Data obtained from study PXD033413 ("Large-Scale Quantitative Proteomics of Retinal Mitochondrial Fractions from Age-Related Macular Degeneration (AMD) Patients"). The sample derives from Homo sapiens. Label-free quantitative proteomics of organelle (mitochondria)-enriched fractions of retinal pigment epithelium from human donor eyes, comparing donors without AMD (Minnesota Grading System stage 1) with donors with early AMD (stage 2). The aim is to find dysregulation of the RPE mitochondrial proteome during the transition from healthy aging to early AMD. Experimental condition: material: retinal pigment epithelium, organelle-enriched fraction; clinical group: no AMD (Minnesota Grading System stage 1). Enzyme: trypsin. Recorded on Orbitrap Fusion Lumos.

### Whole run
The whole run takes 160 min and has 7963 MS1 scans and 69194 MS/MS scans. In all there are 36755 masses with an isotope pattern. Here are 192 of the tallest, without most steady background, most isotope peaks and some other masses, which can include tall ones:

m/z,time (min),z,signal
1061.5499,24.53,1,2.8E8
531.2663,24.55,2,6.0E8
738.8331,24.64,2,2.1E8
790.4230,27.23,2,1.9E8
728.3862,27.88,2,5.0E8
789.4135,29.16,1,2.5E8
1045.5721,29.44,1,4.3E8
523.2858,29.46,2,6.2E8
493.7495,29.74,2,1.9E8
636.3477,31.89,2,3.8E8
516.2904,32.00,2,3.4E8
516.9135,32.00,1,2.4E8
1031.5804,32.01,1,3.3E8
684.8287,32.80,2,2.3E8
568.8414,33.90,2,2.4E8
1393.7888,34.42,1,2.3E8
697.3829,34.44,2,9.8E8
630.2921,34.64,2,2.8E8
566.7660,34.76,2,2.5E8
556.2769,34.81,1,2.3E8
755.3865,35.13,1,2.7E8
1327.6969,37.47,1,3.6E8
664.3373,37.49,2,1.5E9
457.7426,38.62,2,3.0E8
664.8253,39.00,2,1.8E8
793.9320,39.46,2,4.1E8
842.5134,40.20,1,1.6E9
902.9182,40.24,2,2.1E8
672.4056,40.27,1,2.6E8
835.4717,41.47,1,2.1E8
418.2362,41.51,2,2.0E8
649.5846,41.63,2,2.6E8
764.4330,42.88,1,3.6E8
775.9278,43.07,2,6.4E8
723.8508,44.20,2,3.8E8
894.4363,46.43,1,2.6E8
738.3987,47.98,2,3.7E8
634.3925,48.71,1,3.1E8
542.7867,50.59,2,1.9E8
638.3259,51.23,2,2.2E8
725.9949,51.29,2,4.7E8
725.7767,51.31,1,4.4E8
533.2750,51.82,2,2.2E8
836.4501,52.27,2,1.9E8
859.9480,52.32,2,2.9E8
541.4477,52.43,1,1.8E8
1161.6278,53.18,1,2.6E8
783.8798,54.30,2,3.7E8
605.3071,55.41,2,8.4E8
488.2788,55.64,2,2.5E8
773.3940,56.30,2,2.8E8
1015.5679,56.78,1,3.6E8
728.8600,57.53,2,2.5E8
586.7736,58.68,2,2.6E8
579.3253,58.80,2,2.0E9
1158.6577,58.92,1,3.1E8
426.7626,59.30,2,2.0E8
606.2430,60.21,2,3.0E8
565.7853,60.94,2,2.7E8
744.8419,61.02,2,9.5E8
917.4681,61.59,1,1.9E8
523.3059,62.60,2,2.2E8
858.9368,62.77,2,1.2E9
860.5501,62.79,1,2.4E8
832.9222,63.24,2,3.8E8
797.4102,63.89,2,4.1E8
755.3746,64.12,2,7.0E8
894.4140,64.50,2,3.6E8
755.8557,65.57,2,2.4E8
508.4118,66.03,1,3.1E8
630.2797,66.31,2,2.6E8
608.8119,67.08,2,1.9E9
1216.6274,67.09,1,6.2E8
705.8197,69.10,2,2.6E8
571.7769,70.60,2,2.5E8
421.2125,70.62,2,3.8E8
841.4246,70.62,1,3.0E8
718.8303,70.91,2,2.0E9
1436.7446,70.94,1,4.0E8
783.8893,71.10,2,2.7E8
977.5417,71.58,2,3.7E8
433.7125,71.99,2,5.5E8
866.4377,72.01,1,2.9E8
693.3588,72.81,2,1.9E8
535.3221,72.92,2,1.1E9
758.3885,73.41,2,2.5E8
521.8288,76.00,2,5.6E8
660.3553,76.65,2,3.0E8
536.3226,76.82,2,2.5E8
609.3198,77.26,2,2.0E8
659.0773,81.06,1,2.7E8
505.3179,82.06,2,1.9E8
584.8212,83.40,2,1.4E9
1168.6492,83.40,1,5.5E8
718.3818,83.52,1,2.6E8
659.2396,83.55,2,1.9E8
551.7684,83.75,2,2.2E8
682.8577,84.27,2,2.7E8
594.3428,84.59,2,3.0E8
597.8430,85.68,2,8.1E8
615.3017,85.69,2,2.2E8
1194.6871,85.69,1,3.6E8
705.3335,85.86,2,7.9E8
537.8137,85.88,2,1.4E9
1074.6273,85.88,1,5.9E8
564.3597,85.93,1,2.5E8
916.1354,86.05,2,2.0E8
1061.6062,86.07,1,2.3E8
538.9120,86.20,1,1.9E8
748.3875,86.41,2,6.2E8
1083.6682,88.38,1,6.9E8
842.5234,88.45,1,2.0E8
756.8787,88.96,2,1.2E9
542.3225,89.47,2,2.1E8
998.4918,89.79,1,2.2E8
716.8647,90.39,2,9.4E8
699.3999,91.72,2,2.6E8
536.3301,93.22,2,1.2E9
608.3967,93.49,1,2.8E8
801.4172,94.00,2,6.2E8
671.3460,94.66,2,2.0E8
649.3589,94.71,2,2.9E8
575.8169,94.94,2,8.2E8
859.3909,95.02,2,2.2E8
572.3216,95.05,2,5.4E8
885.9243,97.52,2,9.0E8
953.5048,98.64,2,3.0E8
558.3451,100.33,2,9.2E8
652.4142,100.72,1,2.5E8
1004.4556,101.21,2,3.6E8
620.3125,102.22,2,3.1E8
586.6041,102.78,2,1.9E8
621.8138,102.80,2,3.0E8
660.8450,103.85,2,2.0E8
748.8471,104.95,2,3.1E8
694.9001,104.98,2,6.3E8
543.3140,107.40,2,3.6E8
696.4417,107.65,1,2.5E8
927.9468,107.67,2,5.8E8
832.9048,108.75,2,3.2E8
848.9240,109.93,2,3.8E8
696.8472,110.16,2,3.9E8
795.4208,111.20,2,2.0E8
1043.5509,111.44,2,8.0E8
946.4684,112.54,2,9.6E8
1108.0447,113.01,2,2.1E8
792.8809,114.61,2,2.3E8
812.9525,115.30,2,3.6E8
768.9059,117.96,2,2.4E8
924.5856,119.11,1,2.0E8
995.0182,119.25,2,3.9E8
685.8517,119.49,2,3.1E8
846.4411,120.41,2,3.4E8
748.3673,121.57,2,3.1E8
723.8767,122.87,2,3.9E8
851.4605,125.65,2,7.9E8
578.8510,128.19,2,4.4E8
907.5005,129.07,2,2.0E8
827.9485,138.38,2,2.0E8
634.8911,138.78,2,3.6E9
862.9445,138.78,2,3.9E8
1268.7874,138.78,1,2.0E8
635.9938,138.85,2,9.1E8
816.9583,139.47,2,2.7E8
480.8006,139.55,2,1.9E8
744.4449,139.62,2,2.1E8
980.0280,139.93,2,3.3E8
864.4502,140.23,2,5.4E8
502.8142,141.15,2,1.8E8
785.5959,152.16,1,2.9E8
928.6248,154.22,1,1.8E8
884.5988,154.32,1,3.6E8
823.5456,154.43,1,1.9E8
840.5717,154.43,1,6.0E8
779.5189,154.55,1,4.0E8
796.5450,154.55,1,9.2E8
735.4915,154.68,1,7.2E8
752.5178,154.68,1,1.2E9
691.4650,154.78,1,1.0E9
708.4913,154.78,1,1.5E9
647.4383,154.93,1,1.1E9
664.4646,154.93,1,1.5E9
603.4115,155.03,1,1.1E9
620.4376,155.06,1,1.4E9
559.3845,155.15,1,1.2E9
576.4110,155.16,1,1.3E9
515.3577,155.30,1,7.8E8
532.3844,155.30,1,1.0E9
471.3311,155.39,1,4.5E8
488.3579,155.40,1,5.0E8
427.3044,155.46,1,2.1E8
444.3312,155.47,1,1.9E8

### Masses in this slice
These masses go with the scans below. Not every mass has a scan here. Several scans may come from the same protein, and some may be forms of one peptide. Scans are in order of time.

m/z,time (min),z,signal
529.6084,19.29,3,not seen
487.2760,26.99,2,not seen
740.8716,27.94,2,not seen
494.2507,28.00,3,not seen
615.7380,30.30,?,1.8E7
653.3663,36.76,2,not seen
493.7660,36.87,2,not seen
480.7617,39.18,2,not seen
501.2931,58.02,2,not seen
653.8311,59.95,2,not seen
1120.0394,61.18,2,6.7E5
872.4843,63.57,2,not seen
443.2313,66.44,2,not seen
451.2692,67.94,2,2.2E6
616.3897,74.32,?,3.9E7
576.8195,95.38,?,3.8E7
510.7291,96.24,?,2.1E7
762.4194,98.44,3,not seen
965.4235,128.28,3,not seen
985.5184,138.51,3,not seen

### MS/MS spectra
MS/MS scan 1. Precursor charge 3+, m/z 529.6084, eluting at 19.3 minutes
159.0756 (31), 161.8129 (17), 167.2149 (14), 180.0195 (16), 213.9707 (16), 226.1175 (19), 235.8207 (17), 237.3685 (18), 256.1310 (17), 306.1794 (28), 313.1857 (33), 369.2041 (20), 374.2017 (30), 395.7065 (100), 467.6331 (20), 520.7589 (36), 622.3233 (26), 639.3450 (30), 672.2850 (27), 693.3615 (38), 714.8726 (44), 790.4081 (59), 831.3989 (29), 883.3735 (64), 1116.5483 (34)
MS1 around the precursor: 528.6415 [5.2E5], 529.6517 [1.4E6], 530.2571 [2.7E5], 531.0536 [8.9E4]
Fragment annotation: 622.32: y6, 693.36: y7, 790.41: y8, 395.71: y8²⁺, 1116.55: y12, 714.87: y15²⁺, 159.08: b2, 256.13: b3, 639.35: b7, 313.19: internal PSK
ID: ASPSKPASAPASR(cit)SGSK 0.35
From: Microtubule-associated protein 4 (MAP4, P27816), if the peptide is right

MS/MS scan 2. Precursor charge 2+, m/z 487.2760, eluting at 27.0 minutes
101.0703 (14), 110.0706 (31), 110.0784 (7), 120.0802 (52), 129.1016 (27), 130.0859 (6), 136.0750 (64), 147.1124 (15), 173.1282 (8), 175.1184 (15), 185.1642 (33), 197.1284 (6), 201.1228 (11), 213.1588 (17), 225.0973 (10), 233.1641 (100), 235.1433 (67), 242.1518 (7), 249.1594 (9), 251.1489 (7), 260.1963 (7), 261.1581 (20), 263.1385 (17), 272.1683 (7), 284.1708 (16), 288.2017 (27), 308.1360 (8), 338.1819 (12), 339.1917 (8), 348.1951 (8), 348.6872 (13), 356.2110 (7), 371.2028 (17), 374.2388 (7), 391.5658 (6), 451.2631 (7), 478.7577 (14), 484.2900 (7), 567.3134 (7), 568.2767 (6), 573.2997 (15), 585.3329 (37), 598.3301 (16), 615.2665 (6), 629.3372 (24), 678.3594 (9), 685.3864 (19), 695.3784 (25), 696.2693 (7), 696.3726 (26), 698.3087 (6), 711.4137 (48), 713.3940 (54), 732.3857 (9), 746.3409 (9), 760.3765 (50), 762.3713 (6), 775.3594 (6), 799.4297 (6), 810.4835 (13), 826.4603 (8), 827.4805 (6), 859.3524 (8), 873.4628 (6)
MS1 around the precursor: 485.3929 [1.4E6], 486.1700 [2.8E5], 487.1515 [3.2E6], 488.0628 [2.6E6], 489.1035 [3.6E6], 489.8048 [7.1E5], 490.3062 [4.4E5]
Fragment annotation: 147.11: y1, 261.16: y2, 374.24: y3, 598.33: y5, 711.41: y6, 356.21: y6²⁺, 810.48: y7, 263.14: b2, 713.39: b6, 129.10: y1-H2O, 130.09: y1-NH3, 348.20: b6-H2O²⁺, 235.14: a2, 478.76: prec-NH3²⁺, 338.18: internal ISH, 451.26: internal ISHL, 110.07: imm H, 136.08: imm Y
ID: YVISHLNK 0.90 / FIQTLSHK 0.05
Different peptides fit this precursor.
From: Rho GTPase-activating protein 35 (ARHGAP35, Q9NRY4)

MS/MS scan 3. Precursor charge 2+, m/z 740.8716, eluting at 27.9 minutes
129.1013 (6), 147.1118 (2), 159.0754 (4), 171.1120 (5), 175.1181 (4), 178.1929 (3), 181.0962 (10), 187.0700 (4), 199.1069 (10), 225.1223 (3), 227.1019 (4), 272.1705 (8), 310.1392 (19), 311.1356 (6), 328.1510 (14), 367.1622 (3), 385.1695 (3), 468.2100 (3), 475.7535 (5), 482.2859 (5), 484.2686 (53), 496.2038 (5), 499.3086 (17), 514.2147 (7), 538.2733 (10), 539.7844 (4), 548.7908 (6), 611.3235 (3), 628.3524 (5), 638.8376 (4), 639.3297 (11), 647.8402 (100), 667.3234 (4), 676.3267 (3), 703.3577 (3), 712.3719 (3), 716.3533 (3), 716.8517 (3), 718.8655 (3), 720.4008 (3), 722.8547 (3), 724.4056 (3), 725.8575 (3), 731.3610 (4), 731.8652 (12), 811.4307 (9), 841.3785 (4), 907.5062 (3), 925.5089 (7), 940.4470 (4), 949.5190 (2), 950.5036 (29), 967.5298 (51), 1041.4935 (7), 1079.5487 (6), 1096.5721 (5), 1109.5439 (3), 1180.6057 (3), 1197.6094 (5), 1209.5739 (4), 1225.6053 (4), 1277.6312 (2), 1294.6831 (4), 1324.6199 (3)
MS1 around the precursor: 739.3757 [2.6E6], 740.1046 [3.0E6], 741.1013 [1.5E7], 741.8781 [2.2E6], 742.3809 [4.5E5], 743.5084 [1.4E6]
Fragment annotation: 175.12: y1, 272.17: y2, 499.31: y4, 628.35: y5, 967.53: y8, 484.27: y8²⁺, 1096.57: y9, 548.79: y9²⁺, 1197.61: y10, 1294.68: y11, 647.84: y11²⁺, 187.07: b2, 385.17: b4, 514.21: b5, 1209.57: b11, 482.29: y4-NH3, 611.32: y5-NH3, 724.41: y6-NH3, 949.52: y8-H2O, 950.50: y8-NH3, 475.75: y8-NH3²⁺, 1079.55: y9-NH3, 539.78: y9-H2O²⁺, 1180.61: y10-NH3, 1277.63: y11-NH3, 638.84: y11-H2O²⁺, 639.33: y11-NH3²⁺, 703.36: y12-H2O²⁺, 367.16: b4-H2O, 496.20: b5-H2O, 159.08: a2, 731.87: prec-H2O²⁺, 171.11: internal PT-CO, 181.10: internal PT-H2O, 199.11: internal PT, 227.10: internal EP, 310.14: internal EPT-H2O, 328.15: internal EPT, 667.32: internal PTEPEI
ID: GEPTEPEIEARPR 0.99
From: Monocarboxylate transporter 3 (SLC16A8, O95907)
Likely co-fragmented peptide: QQALTVSTDPEHR (2+), giving 538.27: y4, 841.38: y7, 940.45: y8, 1041.49: y9

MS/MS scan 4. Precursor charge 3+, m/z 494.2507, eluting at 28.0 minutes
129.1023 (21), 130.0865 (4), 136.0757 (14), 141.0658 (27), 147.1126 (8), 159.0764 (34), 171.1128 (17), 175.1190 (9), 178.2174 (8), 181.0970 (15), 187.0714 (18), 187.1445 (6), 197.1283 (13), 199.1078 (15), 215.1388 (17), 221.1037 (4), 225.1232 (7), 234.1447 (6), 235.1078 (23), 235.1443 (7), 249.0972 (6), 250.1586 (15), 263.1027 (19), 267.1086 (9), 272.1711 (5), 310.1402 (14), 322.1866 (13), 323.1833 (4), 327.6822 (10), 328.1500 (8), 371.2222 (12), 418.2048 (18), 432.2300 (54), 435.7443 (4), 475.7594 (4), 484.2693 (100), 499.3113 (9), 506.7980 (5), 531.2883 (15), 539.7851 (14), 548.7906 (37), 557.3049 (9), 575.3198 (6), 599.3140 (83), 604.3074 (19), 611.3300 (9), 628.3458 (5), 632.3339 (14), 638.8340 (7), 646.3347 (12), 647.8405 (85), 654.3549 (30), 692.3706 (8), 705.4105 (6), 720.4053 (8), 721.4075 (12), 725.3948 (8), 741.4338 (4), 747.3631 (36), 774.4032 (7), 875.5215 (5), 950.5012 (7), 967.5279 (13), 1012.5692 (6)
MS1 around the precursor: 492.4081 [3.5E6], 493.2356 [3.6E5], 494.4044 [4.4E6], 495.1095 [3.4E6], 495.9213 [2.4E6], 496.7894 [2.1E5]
Same neutral mass as scan 3, in a different charge state and at about the same time. Shared peaks include that scan's y1, y2, y4, y5, y8, y8²⁺, y9²⁺ and y11²⁺.
Fragment annotation: 175.12: y1, 272.17: y2, 499.31: y4, 250.16: y4²⁺, 628.35: y5, 741.43: y6, 371.22: y6²⁺, 435.74: y7²⁺, 967.53: y8, 484.27: y8²⁺, 548.79: y9²⁺, 599.31: y10²⁺, 647.84: y11²⁺, 432.23: y11³⁺, 187.07: b2, 611.33: y5-NH3, 950.50: y8-NH3, 475.76: y8-NH3²⁺, 539.79: y9-H2O²⁺, 638.83: y11-H2O²⁺, 159.08: a2, 171.11: internal PT-CO, 181.10: internal PT-H2O, 199.11: internal PT, 310.14: internal EPT-H2O, 328.15: internal EPT
ID: GEPTEPEIEARPR 0.99
From: Monocarboxylate transporter 3 (SLC16A8, O95907)

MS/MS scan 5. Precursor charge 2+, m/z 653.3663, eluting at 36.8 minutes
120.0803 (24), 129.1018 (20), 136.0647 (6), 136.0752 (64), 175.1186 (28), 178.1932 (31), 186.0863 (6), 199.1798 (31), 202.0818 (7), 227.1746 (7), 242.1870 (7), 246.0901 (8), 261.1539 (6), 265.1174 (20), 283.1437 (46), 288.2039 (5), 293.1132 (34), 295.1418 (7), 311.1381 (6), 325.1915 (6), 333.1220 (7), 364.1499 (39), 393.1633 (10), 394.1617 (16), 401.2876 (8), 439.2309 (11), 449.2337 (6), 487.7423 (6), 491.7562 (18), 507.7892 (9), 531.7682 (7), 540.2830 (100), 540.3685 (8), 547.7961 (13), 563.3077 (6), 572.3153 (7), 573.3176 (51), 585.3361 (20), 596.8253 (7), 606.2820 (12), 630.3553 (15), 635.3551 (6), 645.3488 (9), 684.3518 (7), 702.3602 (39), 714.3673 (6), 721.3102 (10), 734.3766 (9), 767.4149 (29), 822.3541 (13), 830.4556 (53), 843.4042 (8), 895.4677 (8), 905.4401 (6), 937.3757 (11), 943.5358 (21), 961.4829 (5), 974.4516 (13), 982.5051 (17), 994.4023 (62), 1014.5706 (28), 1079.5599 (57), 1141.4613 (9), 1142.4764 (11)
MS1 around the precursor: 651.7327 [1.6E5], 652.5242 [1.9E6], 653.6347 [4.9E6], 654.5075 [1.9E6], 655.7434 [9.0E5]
Fragment annotation: 175.12: y1, 288.20: y2, 401.29: y3, 630.36: y5, 767.41: y6, 895.47: y7, 982.51: y8, 491.76: y8²⁺, 1079.56: y9, 540.28: y9²⁺, 596.83: y10²⁺, 227.17: b2, 905.44: b8, 439.23: y7-H2O²⁺, 531.77: y9-NH3²⁺, 199.18: a2
ID: LLPSQHNDIIR 0.99
From: Neutral alpha-glucosidase AB (GANAB, Q14697)

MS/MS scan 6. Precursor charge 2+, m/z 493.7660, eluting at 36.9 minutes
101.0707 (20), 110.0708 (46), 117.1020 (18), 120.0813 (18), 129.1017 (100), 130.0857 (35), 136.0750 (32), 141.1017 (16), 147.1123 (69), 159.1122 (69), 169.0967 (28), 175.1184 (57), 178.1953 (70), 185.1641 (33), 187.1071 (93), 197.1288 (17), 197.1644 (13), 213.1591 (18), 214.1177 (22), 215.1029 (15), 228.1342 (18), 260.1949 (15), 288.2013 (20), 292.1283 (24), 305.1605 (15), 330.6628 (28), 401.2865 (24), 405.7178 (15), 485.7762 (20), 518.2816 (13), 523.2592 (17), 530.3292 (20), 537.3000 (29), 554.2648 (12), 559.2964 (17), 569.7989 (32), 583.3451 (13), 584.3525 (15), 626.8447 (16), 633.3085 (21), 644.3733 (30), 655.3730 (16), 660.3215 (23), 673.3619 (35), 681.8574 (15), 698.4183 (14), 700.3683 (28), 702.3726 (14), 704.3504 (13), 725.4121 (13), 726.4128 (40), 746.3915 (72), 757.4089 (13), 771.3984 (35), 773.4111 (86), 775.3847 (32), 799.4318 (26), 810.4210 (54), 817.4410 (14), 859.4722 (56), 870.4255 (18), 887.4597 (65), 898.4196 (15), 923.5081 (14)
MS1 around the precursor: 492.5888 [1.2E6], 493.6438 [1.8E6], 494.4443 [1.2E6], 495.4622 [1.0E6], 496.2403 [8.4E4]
Fragment annotation: 175.12: y1, 288.20: y2, 401.29: y3, 530.33: y4, 644.37: y5, 773.41: y6, 887.46: y7, 214.12: b2, 870.43: y7-NH3
ID: VNENELLR 0.99
From: Thyroid receptor-interacting protein 11 (TRIP11, Q15643)

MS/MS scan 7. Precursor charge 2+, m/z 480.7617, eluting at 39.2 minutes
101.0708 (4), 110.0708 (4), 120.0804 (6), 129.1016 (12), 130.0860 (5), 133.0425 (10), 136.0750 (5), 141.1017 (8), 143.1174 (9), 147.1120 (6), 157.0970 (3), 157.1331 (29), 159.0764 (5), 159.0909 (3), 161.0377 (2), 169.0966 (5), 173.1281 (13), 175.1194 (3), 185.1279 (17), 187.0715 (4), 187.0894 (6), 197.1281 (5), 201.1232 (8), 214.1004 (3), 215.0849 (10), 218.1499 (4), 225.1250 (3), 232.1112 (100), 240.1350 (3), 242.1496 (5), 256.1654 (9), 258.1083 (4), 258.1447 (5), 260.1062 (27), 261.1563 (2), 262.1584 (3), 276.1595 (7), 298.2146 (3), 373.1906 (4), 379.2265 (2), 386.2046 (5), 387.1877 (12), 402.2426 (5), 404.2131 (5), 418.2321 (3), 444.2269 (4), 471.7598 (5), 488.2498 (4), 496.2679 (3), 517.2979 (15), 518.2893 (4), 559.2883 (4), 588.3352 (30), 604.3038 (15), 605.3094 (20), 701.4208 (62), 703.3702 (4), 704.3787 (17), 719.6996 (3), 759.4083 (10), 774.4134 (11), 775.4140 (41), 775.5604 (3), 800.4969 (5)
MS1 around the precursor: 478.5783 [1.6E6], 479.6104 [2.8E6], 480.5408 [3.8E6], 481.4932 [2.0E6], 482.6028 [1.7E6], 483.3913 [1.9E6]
Fragment annotation: 147.11: y1, 276.16: y2, 404.21: y3, 517.30: y4, 588.34: y5, 701.42: y6, 800.50: y7, 260.11: b2, 373.19: b3, 444.23: b4, 129.10: y1-H2O, 130.09: y1-NH3, 258.14: y2-H2O, 386.20: y3-H2O, 387.19: y3-NH3, 133.04: a1, 232.11: a2, 471.76: prec-H2O²⁺, 242.15: internal LQ, 258.11: internal QE, 298.21: internal IAL, 101.07: imm Q
ID: C(cam)VIALQEK 0.99
From: Catenin alpha-1 (CTNNA1, P35221)
Likely co-fragmented peptide: ALAVSDLNR (2+), giving 175.12: y1, 185.13: b2, 256.17: b3, 402.24: y3, 604.30: y5, 703.37: y6, 774.41: y7

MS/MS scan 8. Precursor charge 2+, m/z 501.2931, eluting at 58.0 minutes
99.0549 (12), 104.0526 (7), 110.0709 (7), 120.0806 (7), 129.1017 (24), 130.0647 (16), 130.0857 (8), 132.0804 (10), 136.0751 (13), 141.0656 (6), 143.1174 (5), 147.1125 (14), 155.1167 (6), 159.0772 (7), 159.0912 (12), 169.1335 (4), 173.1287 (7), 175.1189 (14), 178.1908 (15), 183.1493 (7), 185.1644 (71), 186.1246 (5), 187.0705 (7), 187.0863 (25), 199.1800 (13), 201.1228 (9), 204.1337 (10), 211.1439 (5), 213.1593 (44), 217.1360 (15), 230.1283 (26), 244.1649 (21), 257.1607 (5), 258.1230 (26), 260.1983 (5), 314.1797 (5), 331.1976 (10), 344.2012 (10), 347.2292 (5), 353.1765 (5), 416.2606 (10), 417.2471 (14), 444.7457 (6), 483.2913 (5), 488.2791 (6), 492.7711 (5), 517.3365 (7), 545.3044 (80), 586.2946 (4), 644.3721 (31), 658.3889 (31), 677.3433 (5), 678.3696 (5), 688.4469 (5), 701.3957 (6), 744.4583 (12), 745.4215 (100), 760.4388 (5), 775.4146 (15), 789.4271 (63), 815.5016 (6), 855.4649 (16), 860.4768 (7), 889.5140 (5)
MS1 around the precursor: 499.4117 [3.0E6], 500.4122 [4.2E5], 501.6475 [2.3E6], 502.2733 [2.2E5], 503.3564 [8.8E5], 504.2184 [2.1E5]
Fragment annotation: 147.11: y1, 204.13: y2, 417.25: y5, 488.28: y6, 545.30: y7, 658.39: y8, 789.43: y9, 444.75: y10²⁺, 213.16: b2, 344.20: b3, 855.46: b10, 129.10: y1-H2O, 130.09: y1-NH3, 186.12: y2-H2O, 185.16: a2, 104.05: imm M
ID: LVMLGAGGVGK 0.99
From: GTP-binding protein Rit1 (RIT1, Q92963)

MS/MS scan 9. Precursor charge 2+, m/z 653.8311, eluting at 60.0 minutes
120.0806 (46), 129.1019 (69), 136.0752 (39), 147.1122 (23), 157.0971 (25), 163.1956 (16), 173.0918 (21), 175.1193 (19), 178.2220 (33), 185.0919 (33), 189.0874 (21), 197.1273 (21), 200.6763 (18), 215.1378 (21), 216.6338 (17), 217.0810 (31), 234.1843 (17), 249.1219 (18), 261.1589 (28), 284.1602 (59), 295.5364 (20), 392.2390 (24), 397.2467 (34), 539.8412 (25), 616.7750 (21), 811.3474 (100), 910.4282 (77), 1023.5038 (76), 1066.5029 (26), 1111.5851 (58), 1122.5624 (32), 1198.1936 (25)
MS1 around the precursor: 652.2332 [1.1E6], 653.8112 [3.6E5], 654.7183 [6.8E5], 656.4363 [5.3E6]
Fragment annotation: 175.12: y1, 811.35: y6, 910.43: y7, 1023.50: y8, 1122.56: y9, 185.09: b2, 284.16: b3, 397.25: b4, 157.10: a2, 197.13: internal PV, 120.08: imm F
ID: SPVLVFQC(cam)NSR 0.99
From: E3 ubiquitin-protein ligase parkin (PRKN, O60260)

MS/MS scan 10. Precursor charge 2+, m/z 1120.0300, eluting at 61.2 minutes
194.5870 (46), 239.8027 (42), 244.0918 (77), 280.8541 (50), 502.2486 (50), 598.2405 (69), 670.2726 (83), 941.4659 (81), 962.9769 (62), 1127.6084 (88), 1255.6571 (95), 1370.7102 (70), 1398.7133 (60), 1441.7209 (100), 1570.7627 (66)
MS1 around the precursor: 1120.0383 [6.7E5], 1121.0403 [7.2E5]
Fragment annotation: 1127.61: y10, 1255.66: y12, 1370.71: y13, 1441.72: y14, 1570.76: y15, 962.98: y19²⁺, 244.09: b3, 598.24: b7
ID: AGDAPGEAEADGAGLQLR(cit)EASPR 0.90
From: Monocarboxylate transporter 3 (SLC16A8, O95907)

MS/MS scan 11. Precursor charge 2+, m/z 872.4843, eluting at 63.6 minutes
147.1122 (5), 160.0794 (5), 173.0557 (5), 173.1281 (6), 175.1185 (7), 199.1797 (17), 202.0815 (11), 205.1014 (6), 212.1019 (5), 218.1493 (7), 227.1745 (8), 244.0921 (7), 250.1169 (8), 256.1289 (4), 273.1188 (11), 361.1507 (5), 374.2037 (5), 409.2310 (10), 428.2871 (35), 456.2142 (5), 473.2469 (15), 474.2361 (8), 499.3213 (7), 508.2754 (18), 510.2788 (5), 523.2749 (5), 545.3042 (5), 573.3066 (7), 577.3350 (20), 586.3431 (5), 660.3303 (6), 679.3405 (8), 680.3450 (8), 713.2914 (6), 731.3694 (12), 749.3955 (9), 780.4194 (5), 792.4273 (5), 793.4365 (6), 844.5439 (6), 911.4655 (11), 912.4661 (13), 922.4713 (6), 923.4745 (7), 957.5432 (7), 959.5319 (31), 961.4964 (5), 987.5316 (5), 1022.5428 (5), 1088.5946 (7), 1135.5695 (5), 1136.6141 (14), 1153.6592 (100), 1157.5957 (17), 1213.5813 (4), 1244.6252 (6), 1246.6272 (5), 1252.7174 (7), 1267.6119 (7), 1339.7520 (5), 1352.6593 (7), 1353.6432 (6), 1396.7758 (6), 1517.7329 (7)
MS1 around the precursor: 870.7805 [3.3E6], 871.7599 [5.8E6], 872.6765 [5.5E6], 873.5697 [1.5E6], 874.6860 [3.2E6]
Fragment annotation: 175.12: y1, 409.23: y3, 523.27: y4, 660.33: y5, 731.37: y6, 957.54: y8, 1153.66: y10, 577.34: y10²⁺, 1252.72: y11, 1339.75: y12, 1396.78: y13, 780.42: y14²⁺, 1136.61: y10-NH3, 474.24: b5-H2O, 573.31: b6-H2O
ID: ALYGSVPVLLAHNPHR 0.99
From: Neutral alpha-glucosidase AB (GANAB, Q14697)

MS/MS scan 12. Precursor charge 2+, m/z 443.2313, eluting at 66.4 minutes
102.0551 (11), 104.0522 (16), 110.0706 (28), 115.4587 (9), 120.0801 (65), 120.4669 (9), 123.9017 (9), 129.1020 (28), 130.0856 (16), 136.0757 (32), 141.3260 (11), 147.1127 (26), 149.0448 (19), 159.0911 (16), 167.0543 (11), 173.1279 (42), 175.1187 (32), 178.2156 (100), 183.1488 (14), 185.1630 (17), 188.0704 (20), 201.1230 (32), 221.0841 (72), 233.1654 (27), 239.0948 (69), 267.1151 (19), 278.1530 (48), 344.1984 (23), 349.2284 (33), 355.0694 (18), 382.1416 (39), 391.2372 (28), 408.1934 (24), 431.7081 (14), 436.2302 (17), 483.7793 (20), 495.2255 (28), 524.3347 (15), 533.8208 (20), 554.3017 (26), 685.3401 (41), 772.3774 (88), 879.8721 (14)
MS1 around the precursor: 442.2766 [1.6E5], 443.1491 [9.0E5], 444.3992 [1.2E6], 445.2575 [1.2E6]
Fragment annotation: 147.11: y1, 278.15: y2, 391.24: y3, 554.30: y4, 685.34: y5, 772.38: y6, 201.12: b2, 495.23: b4, 129.10: y1-H2O, 130.09: y1-NH3, 173.13: a2, 382.14: internal SMY, 408.19: internal MYL, 104.05: imm M, 136.08: imm Y
ID: LSMYLMK 0.99
From: Sulfide:quinone oxidoreductase, mitochondrial (SQOR, Q9Y6N5)

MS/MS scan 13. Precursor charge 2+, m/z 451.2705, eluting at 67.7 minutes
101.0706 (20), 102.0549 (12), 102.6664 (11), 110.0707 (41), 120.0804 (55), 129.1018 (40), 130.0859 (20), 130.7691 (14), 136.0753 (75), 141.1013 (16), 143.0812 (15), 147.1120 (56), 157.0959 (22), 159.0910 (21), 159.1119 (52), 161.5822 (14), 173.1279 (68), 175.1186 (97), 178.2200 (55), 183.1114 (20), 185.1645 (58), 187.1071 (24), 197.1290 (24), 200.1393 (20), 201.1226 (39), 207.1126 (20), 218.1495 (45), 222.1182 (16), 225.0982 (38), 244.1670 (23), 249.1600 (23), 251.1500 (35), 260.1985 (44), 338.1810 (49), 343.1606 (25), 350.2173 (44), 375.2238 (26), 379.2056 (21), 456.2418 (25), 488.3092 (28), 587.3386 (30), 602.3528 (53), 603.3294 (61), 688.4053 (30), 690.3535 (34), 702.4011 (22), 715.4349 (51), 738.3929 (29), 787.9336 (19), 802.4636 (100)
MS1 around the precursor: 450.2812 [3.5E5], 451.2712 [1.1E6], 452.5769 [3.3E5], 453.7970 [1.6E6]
Fragment annotation: 147.11: y1, 260.20: y2, 375.22: y3, 488.31: y4, 602.35: y5, 715.43: y6, 802.46: y7, 187.11: b2, 129.10: y1-H2O, 130.09: y1-NH3, 738.39: b7-NH3, 159.11: a2, 343.16: internal NID, 456.24: internal INID
ID: VSINIDLK 0.99
From: Intermembrane lipid transfer protein VPS13C (VPS13C, Q709C8)

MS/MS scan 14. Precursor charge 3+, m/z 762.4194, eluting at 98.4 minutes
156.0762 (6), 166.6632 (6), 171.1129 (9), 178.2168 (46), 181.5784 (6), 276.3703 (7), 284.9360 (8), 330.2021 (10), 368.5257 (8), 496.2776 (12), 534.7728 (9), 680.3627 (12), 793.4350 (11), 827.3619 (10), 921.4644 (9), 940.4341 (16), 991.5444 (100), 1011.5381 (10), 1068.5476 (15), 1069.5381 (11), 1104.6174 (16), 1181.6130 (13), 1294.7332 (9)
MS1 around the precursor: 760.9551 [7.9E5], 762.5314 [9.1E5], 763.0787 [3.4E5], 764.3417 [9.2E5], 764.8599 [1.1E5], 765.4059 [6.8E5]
Fragment annotation: 680.36: y6, 793.44: y7, 991.54: y9, 496.28: y9²⁺, 1104.62: y10, 1068.55: b10, 534.77: b10²⁺, 1181.61: b11, 1294.73: b12, 171.11: internal IG
ID: LKPSNAQSQNILPTIGFSIEK 0.90
From: ADP-ribosylation factor-like protein 6 (ARL6, Q9H0F7)

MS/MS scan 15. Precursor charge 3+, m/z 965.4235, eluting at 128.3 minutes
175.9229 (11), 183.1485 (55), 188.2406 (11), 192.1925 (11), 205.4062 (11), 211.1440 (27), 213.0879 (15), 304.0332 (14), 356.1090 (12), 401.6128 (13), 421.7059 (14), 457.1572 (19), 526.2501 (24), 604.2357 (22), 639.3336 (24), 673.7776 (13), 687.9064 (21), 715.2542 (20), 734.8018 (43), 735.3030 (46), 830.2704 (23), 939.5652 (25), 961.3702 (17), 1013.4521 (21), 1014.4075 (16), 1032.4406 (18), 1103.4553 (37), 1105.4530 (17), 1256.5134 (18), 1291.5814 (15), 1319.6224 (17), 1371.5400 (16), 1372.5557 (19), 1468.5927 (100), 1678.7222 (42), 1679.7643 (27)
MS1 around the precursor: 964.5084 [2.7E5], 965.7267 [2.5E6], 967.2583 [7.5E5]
Fragment annotation: 526.25: y4, 639.33: y5, 1256.51: y10, 1371.54: y11, 1468.59: y12, 734.80: y12²⁺, 1678.72: y14, 1103.46: b10, 715.25: b6-H2O, 1014.41: b9-H2O, 183.15: internal LP-CO, 211.14: internal LP, 213.09: internal PD, 457.16: internal PDED, 735.30: y12²⁺+i
ID: EMVEEDLDAALPLPDEDEEDLSEYK 0.90
From: Unconventional myosin-VIIa (MYO7A, Q13402)

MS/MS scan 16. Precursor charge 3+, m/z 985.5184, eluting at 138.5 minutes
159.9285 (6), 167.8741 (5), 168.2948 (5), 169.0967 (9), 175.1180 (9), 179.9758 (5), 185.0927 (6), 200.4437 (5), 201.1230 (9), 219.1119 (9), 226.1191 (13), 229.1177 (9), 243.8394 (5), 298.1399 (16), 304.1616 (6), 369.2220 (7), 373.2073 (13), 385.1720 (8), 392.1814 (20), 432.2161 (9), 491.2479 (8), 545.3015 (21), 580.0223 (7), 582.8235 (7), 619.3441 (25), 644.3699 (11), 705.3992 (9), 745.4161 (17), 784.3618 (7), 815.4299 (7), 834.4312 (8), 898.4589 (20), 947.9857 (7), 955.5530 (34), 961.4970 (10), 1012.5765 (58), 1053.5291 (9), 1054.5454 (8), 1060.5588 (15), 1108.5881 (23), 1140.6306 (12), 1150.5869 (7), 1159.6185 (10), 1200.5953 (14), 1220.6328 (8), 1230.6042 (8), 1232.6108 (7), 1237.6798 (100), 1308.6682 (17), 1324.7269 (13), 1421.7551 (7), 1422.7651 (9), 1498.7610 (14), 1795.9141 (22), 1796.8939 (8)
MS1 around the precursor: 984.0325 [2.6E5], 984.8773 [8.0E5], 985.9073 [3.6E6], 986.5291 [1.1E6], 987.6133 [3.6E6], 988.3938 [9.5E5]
Fragment annotation: 175.12: y1, 304.16: y2, 432.22: y3, 545.30: y4, 644.37: y5, 745.42: y6, 373.21: y6²⁺, 955.55: y8, 1012.58: y9, 1140.63: y10, 1237.68: y11, 619.34: y11²⁺, 1324.73: y12, 1498.76: y14, 1795.91: y17, 898.46: y17²⁺, 947.99: y18²⁺, 229.12: b2, 392.18: b3, 491.25: b4, 961.50: b8, 1060.56: b9, 1159.62: b10, 815.43: b7-H2O, 1796.89: b17-H2O, 201.12: a2, 169.10: internal PA, 185.09: internal SP, 226.12: internal PQ, 298.14: internal PAE, 385.17: internal PAES
ID: DLYVQTLQVVPAESSSPQGPLTVLQER 0.99
From: Arrestin-C (ARR3, P36575)

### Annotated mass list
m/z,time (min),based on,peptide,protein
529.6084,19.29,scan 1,ASPSKPASAPASR(cit)SGSK (only a guess),"MAP4, if the peptide is right"
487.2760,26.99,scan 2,YVISHLNK,ARHGAP35
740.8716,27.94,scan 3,GEPTEPEIEARPR,SLC16A8
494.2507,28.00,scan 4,GEPTEPEIEARPR,SLC16A8
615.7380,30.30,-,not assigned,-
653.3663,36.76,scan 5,LLPSQHNDIIR,GANAB
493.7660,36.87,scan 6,VNENELLR,TRIP11
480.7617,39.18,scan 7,C(cam)VIALQEK,CTNNA1
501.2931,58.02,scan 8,LVMLGAGGVGK,RIT1
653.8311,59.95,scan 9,SPVLVFQC(cam)NSR,PRKN
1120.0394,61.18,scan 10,AGDAPGEAEADGAGLQLR(cit)EASPR,SLC16A8
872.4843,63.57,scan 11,ALYGSVPVLLAHNPHR,GANAB
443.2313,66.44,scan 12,LSMYLMK,SQOR
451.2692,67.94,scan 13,VSINIDLK,VPS13C
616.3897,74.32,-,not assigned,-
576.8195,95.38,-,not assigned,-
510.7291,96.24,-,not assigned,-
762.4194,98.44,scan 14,LKPSNAQSQNILPTIGFSIEK,ARL6
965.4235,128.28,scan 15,EMVEEDLDAALPLPDEDEEDLSEYK,MYO7A
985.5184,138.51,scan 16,DLYVQTLQVVPAESSSPQGPLTVLQER,ARR3

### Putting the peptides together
- Scans 3, 4 and 10: 2 peptides of Monocarboxylate transporter 3 (SLC16A8, O95907). These scans cover residues 213-235 and 486-498 of its 504 residues.
- Scans 5 and 11: 2 peptides of Neutral alpha-glucosidase AB (GANAB, Q14697). These scans cover residues 294-309 and 688-698 of its 944 residues.